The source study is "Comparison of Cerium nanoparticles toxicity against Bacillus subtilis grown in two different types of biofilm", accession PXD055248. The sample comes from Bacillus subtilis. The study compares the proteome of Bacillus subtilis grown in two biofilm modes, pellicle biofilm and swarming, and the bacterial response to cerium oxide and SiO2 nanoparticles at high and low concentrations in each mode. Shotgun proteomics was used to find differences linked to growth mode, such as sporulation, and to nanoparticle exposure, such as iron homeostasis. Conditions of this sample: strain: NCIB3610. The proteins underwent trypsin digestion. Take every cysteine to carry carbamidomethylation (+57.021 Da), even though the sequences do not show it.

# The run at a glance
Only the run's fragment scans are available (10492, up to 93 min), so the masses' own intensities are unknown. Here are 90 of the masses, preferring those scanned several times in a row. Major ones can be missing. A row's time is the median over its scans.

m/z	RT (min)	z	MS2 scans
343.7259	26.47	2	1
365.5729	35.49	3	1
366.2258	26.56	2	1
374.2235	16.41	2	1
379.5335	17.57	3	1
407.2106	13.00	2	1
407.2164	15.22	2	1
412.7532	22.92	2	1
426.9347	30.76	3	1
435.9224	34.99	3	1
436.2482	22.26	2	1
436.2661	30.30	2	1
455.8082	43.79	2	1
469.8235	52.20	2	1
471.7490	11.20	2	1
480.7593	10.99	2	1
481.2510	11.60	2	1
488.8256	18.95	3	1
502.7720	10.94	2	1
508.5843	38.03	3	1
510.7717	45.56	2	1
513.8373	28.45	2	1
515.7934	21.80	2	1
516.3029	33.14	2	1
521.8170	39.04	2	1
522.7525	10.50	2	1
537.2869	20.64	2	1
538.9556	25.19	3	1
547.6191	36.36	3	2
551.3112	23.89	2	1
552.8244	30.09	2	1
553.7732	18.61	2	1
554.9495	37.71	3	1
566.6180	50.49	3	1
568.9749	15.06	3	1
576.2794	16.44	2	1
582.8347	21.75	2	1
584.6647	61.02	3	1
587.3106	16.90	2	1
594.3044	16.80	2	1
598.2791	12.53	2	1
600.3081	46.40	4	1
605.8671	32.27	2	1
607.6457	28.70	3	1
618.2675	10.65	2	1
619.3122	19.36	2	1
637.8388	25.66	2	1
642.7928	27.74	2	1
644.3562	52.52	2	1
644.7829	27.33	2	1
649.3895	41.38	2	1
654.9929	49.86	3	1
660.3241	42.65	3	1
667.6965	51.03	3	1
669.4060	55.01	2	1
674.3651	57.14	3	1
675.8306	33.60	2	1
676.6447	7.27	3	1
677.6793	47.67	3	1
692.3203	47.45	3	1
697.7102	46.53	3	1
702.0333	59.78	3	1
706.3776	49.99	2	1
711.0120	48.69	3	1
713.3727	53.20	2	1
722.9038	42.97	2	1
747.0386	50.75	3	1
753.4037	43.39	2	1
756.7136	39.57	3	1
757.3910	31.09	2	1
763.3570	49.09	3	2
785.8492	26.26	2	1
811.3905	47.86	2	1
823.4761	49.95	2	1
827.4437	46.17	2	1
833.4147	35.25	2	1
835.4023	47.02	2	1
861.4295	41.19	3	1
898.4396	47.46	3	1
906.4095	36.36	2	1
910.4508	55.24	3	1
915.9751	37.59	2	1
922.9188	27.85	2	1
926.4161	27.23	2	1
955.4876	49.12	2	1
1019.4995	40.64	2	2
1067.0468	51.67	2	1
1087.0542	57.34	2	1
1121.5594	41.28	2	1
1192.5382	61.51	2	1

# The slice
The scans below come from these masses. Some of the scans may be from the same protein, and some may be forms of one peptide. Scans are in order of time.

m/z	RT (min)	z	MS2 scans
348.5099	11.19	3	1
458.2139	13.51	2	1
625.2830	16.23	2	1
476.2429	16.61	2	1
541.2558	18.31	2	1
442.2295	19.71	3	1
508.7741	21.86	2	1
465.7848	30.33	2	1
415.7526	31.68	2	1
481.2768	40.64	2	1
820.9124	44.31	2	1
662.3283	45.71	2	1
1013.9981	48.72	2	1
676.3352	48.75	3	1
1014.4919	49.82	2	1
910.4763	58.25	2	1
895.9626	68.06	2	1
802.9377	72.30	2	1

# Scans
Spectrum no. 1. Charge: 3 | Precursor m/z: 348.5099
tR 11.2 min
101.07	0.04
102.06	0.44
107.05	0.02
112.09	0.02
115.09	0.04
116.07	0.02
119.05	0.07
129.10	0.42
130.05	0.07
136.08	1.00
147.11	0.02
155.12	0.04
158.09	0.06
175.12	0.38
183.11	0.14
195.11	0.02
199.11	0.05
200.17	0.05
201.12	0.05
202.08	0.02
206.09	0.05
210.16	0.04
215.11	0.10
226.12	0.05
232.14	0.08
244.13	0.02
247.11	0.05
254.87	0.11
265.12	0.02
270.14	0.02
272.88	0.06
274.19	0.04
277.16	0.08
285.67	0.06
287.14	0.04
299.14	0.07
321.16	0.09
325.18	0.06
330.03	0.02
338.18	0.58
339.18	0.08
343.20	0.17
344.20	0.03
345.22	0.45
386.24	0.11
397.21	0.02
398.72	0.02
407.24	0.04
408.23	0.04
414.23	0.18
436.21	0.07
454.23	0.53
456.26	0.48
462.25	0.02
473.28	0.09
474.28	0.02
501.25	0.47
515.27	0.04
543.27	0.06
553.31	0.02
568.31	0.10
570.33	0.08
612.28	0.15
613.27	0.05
Peaks accounted for:
175.12 y1 +R
338.18 y2 +Y
501.25 y3 +Y
343.20 b3 +KVD
414.23 b4 +A
543.27 b5 +E
158.09 y1-NH3
321.16 y2-NH3
612.28 y4-H2O
210.16 b2-H2O
325.18 b3-H2O
397.21 b4-NH3
199.11 b4-NH3^2
200.17 a2
386.24 a4
102.06 imm E
112.09 imm R-NH3
136.08 imm Y
Best hit: KVDAEYYR
Estimated confidence: 99%
Source protein: Protein CotJB (cotJB, Q45537)

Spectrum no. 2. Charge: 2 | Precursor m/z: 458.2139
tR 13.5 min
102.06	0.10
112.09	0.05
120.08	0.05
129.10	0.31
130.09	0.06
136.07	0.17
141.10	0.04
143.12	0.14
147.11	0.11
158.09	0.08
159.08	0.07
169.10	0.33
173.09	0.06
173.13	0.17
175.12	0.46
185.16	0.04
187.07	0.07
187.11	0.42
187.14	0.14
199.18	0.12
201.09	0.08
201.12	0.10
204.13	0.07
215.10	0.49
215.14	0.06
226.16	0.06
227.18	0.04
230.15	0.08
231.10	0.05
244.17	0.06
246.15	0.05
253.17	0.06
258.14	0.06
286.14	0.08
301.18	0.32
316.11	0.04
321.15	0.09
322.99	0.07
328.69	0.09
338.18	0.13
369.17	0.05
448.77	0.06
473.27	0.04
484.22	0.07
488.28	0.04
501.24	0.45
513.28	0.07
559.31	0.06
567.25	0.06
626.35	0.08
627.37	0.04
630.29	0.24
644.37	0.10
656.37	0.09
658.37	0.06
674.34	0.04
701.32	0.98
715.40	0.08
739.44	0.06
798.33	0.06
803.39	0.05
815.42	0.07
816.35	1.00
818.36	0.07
Against scan 1, this peptide measures about 128.09 Da lighter. The peaks in common include scan 1's y1, y2 and y3. Moved by the same mass: that scan's b3 to 215.10 (b2 here), b4 to 286.14 (b3 here).
Peaks accounted for:
175.12 y1 +R
338.18 y2 +Y
501.24 y3 +Y
630.29 y4 +E
701.32 y5 +A
816.35 y6 +D
215.10 b2 +VD
286.14 b3 +A
158.09 y1-NH3
321.15 y2-NH3
484.22 y3-NH3
798.33 y6-H2O
187.11 a2
258.14 a3
159.08 internal DA-CO
173.09 internal AE-CO
187.07 internal DA
201.09 internal AE
316.11 internal DAE
102.06 imm E
112.09 imm R-NH3
136.07 imm Y
Best hit: VDAEYYR
Estimated confidence: 99%
Source protein: Protein CotJB (cotJB, Q45537)

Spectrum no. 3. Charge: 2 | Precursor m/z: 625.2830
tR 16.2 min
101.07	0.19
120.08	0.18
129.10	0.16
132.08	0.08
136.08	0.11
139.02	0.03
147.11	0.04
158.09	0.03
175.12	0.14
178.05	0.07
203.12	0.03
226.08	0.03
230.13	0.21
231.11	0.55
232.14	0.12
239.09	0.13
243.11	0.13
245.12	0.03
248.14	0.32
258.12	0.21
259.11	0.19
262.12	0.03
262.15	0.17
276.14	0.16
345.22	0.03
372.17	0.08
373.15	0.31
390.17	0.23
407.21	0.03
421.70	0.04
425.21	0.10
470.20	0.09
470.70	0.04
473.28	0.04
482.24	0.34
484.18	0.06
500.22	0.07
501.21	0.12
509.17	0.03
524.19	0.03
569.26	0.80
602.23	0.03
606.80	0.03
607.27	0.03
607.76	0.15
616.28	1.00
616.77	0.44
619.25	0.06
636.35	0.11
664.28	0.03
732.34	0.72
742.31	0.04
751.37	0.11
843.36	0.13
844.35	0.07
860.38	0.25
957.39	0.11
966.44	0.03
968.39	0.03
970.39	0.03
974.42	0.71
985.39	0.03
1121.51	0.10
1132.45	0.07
Peaks accounted for:
175.12 y1 +R
262.15 y2 +S
425.21 y3 +Y
482.24 y4 +G
569.26 y5 +S
732.34 y6 +Y
860.38 y7 +Q
974.42 y8 +N
1121.51 y9 +F
276.14 b2 +QF
390.17 b3 +N
158.09 y1-NH3
245.12 y2-NH3
407.21 y3-H2O
843.36 y7-NH3
421.70 y7-H2O^2
957.39 y8-NH3
258.12 b2-H2O
259.11 b2-NH3
372.17 b3-H2O
373.15 b3-NH3
500.22 b4-H2O
501.21 b4-NH3
664.28 b5-NH3
970.39 b8-H2O
101.07 a1
248.14 a2
616.28 precursor-H2O^2
616.77 precursor-NH3^2
243.11 internal NQ
120.08 imm F
136.08 imm Y
Best hit: QFNQYSGYSR
Estimated confidence: 99%
Source protein: Protein CotJB (cotJB, Q45537)

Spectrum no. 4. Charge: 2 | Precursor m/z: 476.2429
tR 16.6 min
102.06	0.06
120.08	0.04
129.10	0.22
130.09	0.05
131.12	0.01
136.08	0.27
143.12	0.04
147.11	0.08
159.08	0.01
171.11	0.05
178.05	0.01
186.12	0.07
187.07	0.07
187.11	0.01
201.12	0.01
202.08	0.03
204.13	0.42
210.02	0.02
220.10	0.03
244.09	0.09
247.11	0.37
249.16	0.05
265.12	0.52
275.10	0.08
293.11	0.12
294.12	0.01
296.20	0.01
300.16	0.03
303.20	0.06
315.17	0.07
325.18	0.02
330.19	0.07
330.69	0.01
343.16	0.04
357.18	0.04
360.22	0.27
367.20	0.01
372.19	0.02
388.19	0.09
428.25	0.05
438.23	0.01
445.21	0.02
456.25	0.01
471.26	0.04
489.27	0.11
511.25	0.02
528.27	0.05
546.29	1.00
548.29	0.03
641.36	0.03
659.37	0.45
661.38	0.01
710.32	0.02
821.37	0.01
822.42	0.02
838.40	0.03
Peaks accounted for:
147.11 y1 +K
204.13 y2 +G
303.20 y3 +V
360.22 y4 +G
489.27 y5 +E
546.29 y6 +G
659.37 y7 +L
330.19 y7^2
822.42 y8 +Y
293.11 b2 +EY
129.10 y1-H2O
130.09 y1-NH3
186.12 y2-H2O
187.11 y2-NH3
471.26 y5-H2O
528.27 y6-H2O
641.36 y7-H2O
275.10 b2-H2O
388.19 b3-H2O
445.21 b4-H2O
102.06 a1
265.12 a2
143.12 internal LG-CO
159.08 internal GE-CO
171.11 internal LG
187.07 internal GE
244.09 internal GEG
300.16 internal LGE
343.16 internal GEGV
357.18 internal LGEG
136.08 imm Y
Best hit: EYLGEGVGK
Estimated confidence: 99%
Source protein: Glutamyl-tRNA(Gln) amidotransferase subunit A (gatA, O06491)

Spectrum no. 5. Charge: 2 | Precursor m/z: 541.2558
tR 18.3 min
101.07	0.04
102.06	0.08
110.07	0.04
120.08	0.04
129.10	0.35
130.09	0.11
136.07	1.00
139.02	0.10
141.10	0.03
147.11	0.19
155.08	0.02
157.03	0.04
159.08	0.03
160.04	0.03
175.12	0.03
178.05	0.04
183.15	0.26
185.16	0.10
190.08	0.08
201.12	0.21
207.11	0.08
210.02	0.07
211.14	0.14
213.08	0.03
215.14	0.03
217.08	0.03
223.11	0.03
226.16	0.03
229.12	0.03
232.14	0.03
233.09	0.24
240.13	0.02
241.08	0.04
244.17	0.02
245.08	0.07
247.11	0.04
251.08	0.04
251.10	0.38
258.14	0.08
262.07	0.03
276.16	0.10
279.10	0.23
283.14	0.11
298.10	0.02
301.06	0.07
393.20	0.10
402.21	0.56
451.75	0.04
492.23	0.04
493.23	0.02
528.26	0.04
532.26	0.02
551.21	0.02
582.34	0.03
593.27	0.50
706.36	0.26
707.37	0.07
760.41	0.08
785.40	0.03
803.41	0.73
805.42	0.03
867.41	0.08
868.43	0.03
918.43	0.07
Peaks accounted for:
147.11 y1 +K
276.16 y2 +E
492.23 y4 +SE
593.27 y5 +T
706.36 y6 +L
803.41 y7 +P
402.21 y7^2
918.43 y8 +D
279.10 b2 +YD
129.10 y1-H2O
130.09 y1-NH3
258.14 y2-H2O
785.40 y7-H2O
393.20 y7-H2O^2
251.10 a2
532.26 precursor-H2O^2
183.15 internal PL-CO
211.14 internal PL
213.08 internal DP
215.14 internal LT
217.08 internal SE
528.26 internal PLTSE
102.06 imm E
136.07 imm Y
Best hit: YDPLTSEEK
Estimated confidence: 99%
Source protein: Protein IolH (iolH, P42418)

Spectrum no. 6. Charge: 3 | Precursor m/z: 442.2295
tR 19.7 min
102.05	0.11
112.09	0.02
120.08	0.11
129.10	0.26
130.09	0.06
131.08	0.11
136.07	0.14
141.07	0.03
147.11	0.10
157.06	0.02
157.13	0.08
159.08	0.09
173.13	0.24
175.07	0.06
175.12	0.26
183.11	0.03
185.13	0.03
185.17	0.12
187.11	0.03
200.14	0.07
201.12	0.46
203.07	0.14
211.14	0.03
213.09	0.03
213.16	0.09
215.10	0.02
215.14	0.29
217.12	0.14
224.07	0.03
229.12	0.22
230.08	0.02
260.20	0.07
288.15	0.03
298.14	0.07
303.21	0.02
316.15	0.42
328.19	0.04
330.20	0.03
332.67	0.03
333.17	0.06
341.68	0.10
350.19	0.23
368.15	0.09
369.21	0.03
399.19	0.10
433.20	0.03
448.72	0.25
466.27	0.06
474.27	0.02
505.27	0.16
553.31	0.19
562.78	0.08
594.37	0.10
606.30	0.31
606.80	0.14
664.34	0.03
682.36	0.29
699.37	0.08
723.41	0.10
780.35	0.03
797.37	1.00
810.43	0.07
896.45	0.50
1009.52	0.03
Peaks accounted for:
175.12 y1 +R
303.21 y2 +K
466.27 y3 +Y
553.31 y4 +S
682.36 y5 +E
341.68 y5^2
797.37 y6 +D
399.19 y6^2
896.45 y7 +V
448.72 y7^2
1009.52 y8 +L
505.27 y8^2
562.78 y9^2 +D
606.30 y10^2 +S
201.12 b2 +IS
316.15 b3 +D
664.34 y5-H2O
332.67 y5-H2O^2
333.17 y5-NH3^2
780.35 y6-NH3
183.11 b2-H2O
298.14 b3-H2O
173.13 a2
288.15 a3
175.07 internal SD-CO
185.17 internal LV-CO
187.11 internal VD-CO
203.07 internal SD
213.16 internal LV
215.10 internal VD
229.12 internal DL
102.05 imm E
112.09 imm R-NH3
136.07 imm Y
Best hit: ISDLVDESYKR
Estimated confidence: 99%
Source protein: Glutamyl-tRNA(Gln) amidotransferase subunit A (gatA, O06491)

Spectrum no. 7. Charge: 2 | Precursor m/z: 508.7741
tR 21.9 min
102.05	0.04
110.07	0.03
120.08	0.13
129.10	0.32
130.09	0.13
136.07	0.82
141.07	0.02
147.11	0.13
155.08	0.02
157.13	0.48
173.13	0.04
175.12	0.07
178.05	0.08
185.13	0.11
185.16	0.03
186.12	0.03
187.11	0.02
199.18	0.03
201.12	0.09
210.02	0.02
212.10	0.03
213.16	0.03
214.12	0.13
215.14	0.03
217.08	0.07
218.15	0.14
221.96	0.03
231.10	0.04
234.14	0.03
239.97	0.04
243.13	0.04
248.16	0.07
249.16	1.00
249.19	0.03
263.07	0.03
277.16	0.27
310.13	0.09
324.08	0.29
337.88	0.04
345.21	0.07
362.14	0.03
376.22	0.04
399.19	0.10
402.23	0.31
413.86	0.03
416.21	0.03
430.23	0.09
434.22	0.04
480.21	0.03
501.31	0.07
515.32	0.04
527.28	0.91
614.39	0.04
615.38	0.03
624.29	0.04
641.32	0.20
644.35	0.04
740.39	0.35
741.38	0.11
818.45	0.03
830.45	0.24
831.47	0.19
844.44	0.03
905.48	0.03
Peaks accounted for:
147.11 y1 +K
218.15 y2 +A
430.23 y4 +PD
527.28 y5 +P
641.32 y6 +N
740.39 y7 +V
277.16 b2 +YI
376.22 b3 +V
129.10 y1-H2O
130.09 y1-NH3
201.12 y2-NH3
624.29 y6-NH3
249.16 a2
185.16 internal IV-CO
186.12 internal VN-CO
212.10 internal NP
213.16 internal IV
214.12 internal VN
136.07 imm Y
Best hit: YIVNPPDAK
Estimated confidence: 99%
Source protein: Protein IolH (iolH, P42418)

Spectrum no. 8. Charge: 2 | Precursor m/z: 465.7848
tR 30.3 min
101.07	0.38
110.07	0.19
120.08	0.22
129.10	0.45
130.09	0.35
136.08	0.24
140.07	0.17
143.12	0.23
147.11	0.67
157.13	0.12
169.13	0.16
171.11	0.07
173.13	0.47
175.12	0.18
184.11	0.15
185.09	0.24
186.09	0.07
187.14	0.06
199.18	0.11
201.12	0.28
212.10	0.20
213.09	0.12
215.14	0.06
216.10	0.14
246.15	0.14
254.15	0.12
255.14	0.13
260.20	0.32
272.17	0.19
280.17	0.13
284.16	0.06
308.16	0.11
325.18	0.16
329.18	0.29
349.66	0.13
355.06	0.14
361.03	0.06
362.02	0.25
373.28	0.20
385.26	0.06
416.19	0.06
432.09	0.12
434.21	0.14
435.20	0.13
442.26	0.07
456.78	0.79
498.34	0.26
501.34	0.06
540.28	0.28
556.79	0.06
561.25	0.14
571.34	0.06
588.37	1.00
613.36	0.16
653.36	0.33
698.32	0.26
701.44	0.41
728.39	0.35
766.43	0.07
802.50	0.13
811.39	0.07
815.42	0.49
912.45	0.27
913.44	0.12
Peaks accounted for:
147.11 y1 +K
260.20 y2 +L
373.28 y3 +L
501.34 y4 +Q
588.37 y5 +S
701.44 y6 +I
802.50 y7 +T
129.10 y1-H2O
130.09 y1-NH3
571.34 y5-NH3
212.10 b2-H2O
213.09 b2-NH3
325.18 b3-H2O
540.28 b5-H2O
653.36 b6-H2O
766.43 b7-H2O
101.07 a1
456.78 precursor-H2O^2
173.13 internal IS-CO
187.14 internal TI-CO
201.12 internal IS
215.14 internal TI
216.10 internal SQ
329.18 internal ISQ
442.26 internal ISQL
Best hit: QTISQLLK
Estimated confidence: 99%
Source protein: Polyketide synthase PksN (pksN, O31782)

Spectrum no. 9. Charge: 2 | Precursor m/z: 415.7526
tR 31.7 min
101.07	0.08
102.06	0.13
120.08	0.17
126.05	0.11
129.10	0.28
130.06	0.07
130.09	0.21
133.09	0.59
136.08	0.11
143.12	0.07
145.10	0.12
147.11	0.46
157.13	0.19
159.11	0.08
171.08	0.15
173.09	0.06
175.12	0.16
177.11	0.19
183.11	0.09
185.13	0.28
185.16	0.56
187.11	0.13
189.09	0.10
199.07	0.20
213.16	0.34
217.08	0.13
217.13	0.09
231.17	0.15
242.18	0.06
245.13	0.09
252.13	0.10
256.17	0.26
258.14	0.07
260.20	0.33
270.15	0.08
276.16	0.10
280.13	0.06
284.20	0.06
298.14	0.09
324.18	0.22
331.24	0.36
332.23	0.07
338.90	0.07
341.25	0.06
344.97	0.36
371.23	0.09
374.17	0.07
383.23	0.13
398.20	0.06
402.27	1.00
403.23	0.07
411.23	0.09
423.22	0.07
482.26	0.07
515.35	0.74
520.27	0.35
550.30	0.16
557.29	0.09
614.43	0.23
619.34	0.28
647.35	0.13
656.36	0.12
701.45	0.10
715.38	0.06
Peaks accounted for:
147.11 y1 +K
260.20 y2 +L
331.24 y3 +A
402.27 y4 +A
515.35 y5 +L
614.43 y6 +V
701.45 y7 +S
217.08 b2 +ES
129.10 y1-H2O
130.09 y1-NH3
199.07 b2-H2O
298.14 b3-H2O
411.23 b4-H2O
482.26 b5-H2O
102.06 a1
189.09 a2
256.17 internal LAA
284.20 internal VLA
371.23 internal SVLA
Best hit: ESVLAALK
Estimated confidence: 99%
Source protein: Glutamyl-tRNA(Gln) amidotransferase subunit A (gatA, O06491)

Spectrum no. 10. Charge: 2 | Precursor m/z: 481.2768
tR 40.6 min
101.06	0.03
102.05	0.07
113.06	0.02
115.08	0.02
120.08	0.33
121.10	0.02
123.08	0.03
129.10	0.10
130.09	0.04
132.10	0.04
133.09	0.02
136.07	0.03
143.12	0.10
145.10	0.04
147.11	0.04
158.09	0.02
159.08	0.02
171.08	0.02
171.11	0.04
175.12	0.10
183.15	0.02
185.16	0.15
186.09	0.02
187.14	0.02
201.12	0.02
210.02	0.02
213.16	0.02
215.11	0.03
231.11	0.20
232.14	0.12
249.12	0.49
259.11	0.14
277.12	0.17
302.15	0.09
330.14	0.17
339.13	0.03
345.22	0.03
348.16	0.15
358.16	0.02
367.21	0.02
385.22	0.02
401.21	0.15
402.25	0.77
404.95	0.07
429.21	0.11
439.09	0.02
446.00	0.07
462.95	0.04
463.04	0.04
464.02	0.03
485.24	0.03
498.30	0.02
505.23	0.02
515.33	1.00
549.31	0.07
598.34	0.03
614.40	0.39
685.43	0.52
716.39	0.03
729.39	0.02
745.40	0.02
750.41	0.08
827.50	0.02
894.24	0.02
Peaks accounted for:
175.12 y1 +R
232.14 y2 +G
345.22 y3 +L
402.25 y4 +G
515.33 y5 +I
614.40 y6 +V
685.43 y7 +A
277.12 b2 +EF
348.16 b3 +A
158.09 y1-NH3
215.11 y2-NH3
385.22 y4-NH3
498.30 y5-NH3
259.11 b2-H2O
330.14 b3-H2O
429.21 b4-H2O
102.05 a1
249.12 a2
143.12 internal AV-CO
171.11 internal AV
185.16 internal VI-CO
213.16 internal VI
120.08 imm F
Best hit: EFAVIGLGR
Estimated confidence: 99%
Source protein: Ktr system potassium uptake protein C (ktrC, P39760)

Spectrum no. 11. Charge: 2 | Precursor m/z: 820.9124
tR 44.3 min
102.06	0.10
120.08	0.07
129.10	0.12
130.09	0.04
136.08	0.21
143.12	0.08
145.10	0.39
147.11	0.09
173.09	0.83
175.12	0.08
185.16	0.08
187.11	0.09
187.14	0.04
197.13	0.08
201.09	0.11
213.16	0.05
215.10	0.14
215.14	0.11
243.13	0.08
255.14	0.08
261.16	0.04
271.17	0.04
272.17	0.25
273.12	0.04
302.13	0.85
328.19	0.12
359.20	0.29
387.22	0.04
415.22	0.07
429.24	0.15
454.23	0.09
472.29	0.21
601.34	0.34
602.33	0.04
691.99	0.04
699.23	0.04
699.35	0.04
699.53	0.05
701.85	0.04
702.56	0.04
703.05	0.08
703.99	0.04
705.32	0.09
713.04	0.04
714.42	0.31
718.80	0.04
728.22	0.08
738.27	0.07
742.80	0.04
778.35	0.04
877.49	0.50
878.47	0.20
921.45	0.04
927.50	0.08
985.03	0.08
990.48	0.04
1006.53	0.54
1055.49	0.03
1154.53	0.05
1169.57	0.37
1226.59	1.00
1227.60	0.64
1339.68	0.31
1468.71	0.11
Peaks accounted for:
175.12 y1 +R
272.17 y2 +P
359.20 y3 +S
472.29 y4 +L
601.34 y5 +E
714.42 y6 +I
877.49 y7 +Y
1006.53 y8 +E
1169.57 y9 +Y
1226.59 y10 +G
1339.68 y11 +L
1468.71 y12 +E
173.09 b2 +TA
302.13 b3 +E
415.22 b4 +L
255.14 y2-NH3
454.23 b5-H2O
145.10 a2
387.22 a4
201.09 internal AE
215.14 internal EL-CO
243.13 internal EL
102.06 imm E
136.08 imm Y
Best hit: TAELGYEYIELSPR
Estimated confidence: 99%
Source protein: Protein IolH (iolH, P42418)

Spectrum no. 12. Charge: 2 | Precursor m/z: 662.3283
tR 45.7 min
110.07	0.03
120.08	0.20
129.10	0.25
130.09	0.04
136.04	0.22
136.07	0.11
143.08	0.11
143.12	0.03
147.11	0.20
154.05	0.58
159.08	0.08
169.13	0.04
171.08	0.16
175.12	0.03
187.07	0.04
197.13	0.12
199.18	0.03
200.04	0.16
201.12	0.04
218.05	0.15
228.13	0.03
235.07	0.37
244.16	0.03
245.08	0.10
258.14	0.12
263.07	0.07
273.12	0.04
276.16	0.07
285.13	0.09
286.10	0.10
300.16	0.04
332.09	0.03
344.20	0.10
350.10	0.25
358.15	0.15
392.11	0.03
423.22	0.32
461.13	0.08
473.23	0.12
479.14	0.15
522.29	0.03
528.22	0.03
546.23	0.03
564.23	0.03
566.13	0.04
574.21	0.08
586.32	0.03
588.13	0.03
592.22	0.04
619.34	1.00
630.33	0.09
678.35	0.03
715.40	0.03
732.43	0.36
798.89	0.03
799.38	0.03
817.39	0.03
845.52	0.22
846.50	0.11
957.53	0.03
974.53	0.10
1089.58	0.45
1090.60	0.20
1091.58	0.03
Peaks accounted for:
147.11 y1 +K
276.16 y2 +E
423.22 y3 +F
522.29 y4 +V
619.34 y5 +P
732.43 y6 +L
845.52 y7 +L
1089.58 y9 +DE
235.07 b2 +SM(+15.99)
350.10 b3 +D
479.14 b4 +E
592.22 b5 +L
129.10 y1-H2O
130.09 y1-NH3
258.14 y2-H2O
715.40 y6-NH3
957.53 y8-NH3
171.08 b2-CH4SO
286.10 b3-CH4SO
332.09 b3-H2O
461.13 b4-H2O
574.21 b5-H2O
564.23 a5
630.33 precursor-CH4SO^2
169.13 internal PV-CO
197.13 internal PV
245.08 internal DE
263.07 internal M(+15.99)D
344.20 internal PVF
392.11 internal M(+15.99)DE
473.23 internal PVFE
120.08 imm F
Best hit: SM(+15.99)DELLPVFEK
Estimated confidence: 99%
Source protein: Protein IolH (iolH, P42418)

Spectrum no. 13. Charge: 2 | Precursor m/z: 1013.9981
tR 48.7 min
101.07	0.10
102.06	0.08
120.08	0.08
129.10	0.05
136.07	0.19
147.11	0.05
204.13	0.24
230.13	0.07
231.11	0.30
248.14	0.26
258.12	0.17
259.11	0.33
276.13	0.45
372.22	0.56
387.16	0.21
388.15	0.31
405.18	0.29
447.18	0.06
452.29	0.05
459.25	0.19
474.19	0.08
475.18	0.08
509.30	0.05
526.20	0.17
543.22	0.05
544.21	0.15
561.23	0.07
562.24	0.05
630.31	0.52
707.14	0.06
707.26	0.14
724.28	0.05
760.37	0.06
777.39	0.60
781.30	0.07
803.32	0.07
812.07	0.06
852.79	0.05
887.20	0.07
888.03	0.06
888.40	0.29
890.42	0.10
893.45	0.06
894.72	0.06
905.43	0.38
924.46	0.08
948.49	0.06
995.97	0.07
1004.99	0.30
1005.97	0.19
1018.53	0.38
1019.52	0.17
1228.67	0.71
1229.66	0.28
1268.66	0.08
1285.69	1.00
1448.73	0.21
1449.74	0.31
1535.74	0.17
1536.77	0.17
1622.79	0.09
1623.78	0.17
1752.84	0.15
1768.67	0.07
Peaks accounted for:
147.11 y1 +K
204.13 y2 +G
372.22 y4 +PA
459.25 y5 +S
630.31 y7 +GN
777.39 y8 +F
905.43 y9 +Q
1018.53 y10 +L
1228.67 y12 +PL
1285.69 y13 +G
1448.73 y14 +Y
1622.79 y16 +SS
276.13 b2 +QF
405.18 b3 +E
1752.84 b16
129.10 y1-H2O
760.37 y8-NH3
888.40 y9-NH3
1268.66 y13-NH3
258.12 b2-H2O
259.11 b2-NH3
387.16 b3-H2O
388.15 b3-NH3
474.19 b4-H2O
475.18 b4-NH3
561.23 b5-H2O
724.28 b6-H2O
781.30 b7-H2O
101.07 a1
248.14 a2
1004.99 precursor-H2O^2
452.29 internal PLLQ
102.06 imm E
120.08 imm F
136.07 imm Y
1449.74 y14+i
1623.78 y16+i
Best hit: QFESSYGPLLQFGNSPAGK
Estimated confidence: 99%
Source protein: Protein CotJB (cotJB, Q45537)

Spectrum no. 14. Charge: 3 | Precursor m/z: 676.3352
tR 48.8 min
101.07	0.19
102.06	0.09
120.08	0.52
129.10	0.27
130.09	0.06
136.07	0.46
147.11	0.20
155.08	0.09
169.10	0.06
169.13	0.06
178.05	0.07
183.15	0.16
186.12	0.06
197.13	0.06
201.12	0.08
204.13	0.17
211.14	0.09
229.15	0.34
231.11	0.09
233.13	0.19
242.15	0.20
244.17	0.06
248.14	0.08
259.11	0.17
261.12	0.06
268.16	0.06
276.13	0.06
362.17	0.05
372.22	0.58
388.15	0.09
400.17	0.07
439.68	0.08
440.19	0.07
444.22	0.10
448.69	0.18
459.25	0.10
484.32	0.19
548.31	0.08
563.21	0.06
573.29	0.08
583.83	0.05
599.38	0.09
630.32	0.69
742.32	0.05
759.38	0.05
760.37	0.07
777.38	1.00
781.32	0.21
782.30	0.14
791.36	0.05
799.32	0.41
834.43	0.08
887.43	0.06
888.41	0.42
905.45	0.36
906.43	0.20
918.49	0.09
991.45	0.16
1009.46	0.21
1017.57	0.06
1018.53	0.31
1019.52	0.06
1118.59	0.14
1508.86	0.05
Same neutral mass as scan 13, in a different charge state and at about the same time. Recurring here: that scan's b2, y1, y2, y4, y5, y7, y8 and y10.
Peaks accounted for:
147.11 y1 +K
204.13 y2 +G
372.22 y4 +PA
459.25 y5 +S
573.29 y6 +N
630.32 y7 +G
777.38 y8 +F
905.45 y9 +Q
1018.53 y10 +L
276.13 b2 +QF
799.32 b7
1009.46 b9 +PL
129.10 y1-H2O
130.09 y1-NH3
186.12 y2-H2O
759.38 y8-H2O
760.37 y8-NH3
887.43 y9-H2O
888.41 y9-NH3
444.22 y9-H2O^2
259.11 b2-NH3
388.15 b3-NH3
781.32 b7-H2O
782.30 b7-NH3
991.45 b9-H2O
101.07 a1
248.14 a2
155.08 internal GP
169.10 internal PA
183.15 internal PL-CO
211.14 internal PL
242.15 internal LQ
268.16 internal GPL
102.06 imm E
120.08 imm F
136.07 imm Y
Best hit: QFESSYGPLLQFGNSPAGK
Estimated confidence: 99%
Source protein: Protein CotJB (cotJB, Q45537)

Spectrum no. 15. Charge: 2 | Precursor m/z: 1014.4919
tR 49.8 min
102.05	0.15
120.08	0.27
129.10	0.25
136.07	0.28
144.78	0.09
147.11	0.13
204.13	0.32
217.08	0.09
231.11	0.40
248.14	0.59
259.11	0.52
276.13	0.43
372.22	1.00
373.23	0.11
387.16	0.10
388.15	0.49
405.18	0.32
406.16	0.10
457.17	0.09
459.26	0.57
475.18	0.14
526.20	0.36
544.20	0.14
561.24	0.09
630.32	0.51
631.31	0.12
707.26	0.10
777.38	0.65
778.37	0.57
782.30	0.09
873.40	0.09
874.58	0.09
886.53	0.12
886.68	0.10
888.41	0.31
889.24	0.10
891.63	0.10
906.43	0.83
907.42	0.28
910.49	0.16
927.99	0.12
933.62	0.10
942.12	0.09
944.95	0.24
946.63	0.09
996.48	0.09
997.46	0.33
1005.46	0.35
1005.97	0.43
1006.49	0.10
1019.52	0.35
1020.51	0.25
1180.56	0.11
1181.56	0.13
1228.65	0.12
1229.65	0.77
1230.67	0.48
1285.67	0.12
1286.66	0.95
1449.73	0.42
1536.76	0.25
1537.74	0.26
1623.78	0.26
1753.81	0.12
Compared with scan 14, the neutral mass is about 0.99 Da heavier. Recurring here: scan 14's b2, y1, y2, y4, y5, y7 and y8. Moved by the same mass: scan 14's y9 to 906.43, y10 to 1019.52.
Peaks accounted for:
147.11 y1 +K
204.13 y2 +G
372.22 y4 +PA
459.26 y5 +S
630.32 y7 +GN
777.38 y8 +F
906.43 y9 +Q(+0.98)
1019.52 y10 +L
1229.65 y12 +PL
1286.66 y13 +G
1449.73 y14 +Y
1536.76 y15 +S
1623.78 y16 +S
276.13 b2 +QF
405.18 b3 +E
1753.81 b16
129.10 y1-H2O
888.41 y9-H2O
259.11 b2-NH3
387.16 b3-H2O
388.15 b3-NH3
475.18 b4-NH3
561.24 b5-H2O
782.30 b7-NH3
248.14 a2
1005.97 precursor-NH3^2
217.08 internal ES
102.05 imm E
120.08 imm F
136.07 imm Y
Best hit: QFESSYGPLLQ(+0.98)FGNSPAGK
Estimated confidence: 95%
Source protein: Protein CotJB (cotJB, Q45537)

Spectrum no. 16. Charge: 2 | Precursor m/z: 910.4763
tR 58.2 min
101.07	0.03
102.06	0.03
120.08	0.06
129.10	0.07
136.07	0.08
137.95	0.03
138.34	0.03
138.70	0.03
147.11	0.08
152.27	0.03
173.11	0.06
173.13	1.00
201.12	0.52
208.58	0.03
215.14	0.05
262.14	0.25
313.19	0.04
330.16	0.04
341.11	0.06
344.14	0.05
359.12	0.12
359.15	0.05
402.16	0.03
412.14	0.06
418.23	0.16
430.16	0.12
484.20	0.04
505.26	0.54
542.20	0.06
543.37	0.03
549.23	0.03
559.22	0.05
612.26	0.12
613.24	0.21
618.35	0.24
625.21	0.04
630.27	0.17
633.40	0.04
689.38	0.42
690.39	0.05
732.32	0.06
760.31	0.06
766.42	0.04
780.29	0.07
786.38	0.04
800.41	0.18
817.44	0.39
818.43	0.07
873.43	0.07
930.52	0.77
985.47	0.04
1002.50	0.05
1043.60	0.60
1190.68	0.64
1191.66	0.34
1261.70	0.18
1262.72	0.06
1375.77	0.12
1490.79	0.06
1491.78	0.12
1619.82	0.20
Peaks accounted for:
147.11 y1 +K
262.14 y2 +D
418.23 y4 +GV
505.26 y5 +S
618.35 y6 +I
689.38 y7 +A
817.44 y8 +Q
930.52 y9 +L
1043.60 y10 +L
1190.68 y11 +F
1261.70 y12 +A
1375.77 y13 +N
1490.79 y14 +D
1619.82 y15 +E
201.12 b2 +TV
330.16 b3 +E
630.27 b6 +DNA
129.10 y1-H2O
800.41 y8-NH3
542.20 b5-NH3
612.26 b6-H2O
613.24 b6-NH3
760.31 b7-NH3
173.13 a2
313.19 internal LQA
341.11 internal EDN-H2O
359.12 internal EDN
359.15 internal SGVD
101.07 imm Q
102.06 imm E
120.08 imm F
Best hit: TVEDNAFLLQAISGVDK
Estimated confidence: 99%
Source protein: Glutamyl-tRNA(Gln) amidotransferase subunit A (gatA, O06491)

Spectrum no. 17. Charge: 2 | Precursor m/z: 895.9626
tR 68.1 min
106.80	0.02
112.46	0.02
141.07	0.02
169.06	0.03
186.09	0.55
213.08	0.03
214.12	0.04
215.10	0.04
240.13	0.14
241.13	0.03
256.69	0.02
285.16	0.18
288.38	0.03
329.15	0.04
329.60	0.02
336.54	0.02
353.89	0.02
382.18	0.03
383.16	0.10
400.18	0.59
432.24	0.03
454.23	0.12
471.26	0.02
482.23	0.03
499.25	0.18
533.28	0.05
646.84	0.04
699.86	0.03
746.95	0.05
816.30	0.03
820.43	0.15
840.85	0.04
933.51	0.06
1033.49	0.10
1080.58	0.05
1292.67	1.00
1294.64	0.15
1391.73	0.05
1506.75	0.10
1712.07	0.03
Peaks accounted for:
432.24 y4
533.28 y5 +T
820.43 y8 +SSL
933.51 y9 +L
1080.58 y10 +F
1292.67 y12 +PD
646.84 y12^2
1391.73 y13 +V
1506.75 y14 +D
186.09 b2 +AN
285.16 b3 +V
400.18 b4 +D
499.25 b5 +V
169.06 b2-NH3
382.18 b4-H2O
383.16 b4-NH3
482.23 b5-NH3
471.26 a5
213.08 internal PD
214.12 internal NV
215.10 internal VD
329.15 internal NVD
Best hit: ANVDVPDFLSSLTGDIK
Estimated confidence: 99%
Source protein: Glutamyl-tRNA(Gln) amidotransferase subunit A (gatA, O06491)

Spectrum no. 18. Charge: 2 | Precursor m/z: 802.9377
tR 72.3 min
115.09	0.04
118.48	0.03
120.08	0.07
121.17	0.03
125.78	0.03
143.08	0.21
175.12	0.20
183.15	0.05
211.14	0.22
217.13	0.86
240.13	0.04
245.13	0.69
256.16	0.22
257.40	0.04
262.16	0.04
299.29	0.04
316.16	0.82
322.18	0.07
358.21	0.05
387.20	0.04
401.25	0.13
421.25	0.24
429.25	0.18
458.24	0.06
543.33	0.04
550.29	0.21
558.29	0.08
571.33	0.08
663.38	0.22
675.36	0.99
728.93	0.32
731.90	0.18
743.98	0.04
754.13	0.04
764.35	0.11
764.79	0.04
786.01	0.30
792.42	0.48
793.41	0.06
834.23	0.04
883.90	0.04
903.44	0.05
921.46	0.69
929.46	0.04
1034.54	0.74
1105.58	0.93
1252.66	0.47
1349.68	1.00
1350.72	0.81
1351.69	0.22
Peaks accounted for:
175.12 y1 +R
322.18 y2 +F
421.25 y3 +V
550.29 y4 +E
663.38 y5 +L
792.42 y6 +E
921.46 y7 +E
1034.54 y8 +L
1105.58 y9 +A
1252.66 y10 +F
1349.68 y11 +P
675.36 y11^2
731.90 y12^2 +L
143.08 b2 +AA
256.16 b3 +L
571.33 b6 +PFA
903.44 y7-H2O
115.09 a2
211.14 internal LP
217.13 internal PF-CO
245.13 internal PF
316.16 internal PFA
358.21 internal LPF
429.25 internal ALPF
558.29 internal PFALE
120.08 imm F
Best hit: AALPFALEELEVFR
Estimated confidence: 99%
Source protein: Polyketide synthase PksN (pksN, O31782)

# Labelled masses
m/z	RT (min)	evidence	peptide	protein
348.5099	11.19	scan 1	KVDAEYYR	cotJB
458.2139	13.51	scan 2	VDAEYYR	cotJB
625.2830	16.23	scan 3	QFNQYSGYSR	cotJB
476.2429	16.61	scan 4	EYLGEGVGK	gatA
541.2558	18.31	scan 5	YDPLTSEEK	iolH
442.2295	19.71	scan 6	ISDLVDESYKR	gatA
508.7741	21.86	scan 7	YIVNPPDAK	iolH
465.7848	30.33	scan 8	QTISQLLK	pksN
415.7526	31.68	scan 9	ESVLAALK	gatA
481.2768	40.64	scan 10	EFAVIGLGR	ktrC
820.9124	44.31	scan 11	TAELGYEYIELSPR	iolH
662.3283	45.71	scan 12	SM(+15.99)DELLPVFEK	iolH
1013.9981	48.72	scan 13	QFESSYGPLLQFGNSPAGK	cotJB
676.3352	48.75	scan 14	QFESSYGPLLQFGNSPAGK	cotJB
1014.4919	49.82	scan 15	QFESSYGPLLQ(+0.98)FGNSPAGK	cotJB
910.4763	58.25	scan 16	TVEDNAFLLQAISGVDK	gatA
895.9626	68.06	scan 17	ANVDVPDFLSSLTGDIK	gatA
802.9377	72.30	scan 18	AALPFALEELEVFR	pksN

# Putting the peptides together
- Scans 1, 2, 3, 13, 14 and 15: 4 peptides of Protein CotJB (cotJB, Q45537). These scans cover residues 4-11, 42-51 and 56-74 of its 87 residues.
- Scans 4, 6, 9, 16 and 17: 5 peptides of Glutamyl-tRNA(Gln) amidotransferase subunit A (gatA, O06491). These scans cover residues 22-32, 219-235, 241-257, 266-274 and 278-285 of its 485 residues.
- Scans 5, 7, 11 and 12: 4 peptides of Protein IolH (iolH, P42418). These scans cover residues 23-36, 115-123, 127-137 and 219-227 of its 289 residues.
- Scans 8 and 18: 2 peptides of Polyketide synthase PksN (pksN, O31782). These scans cover residues 1925-1938 and 3960-3967 of its 5488 residues.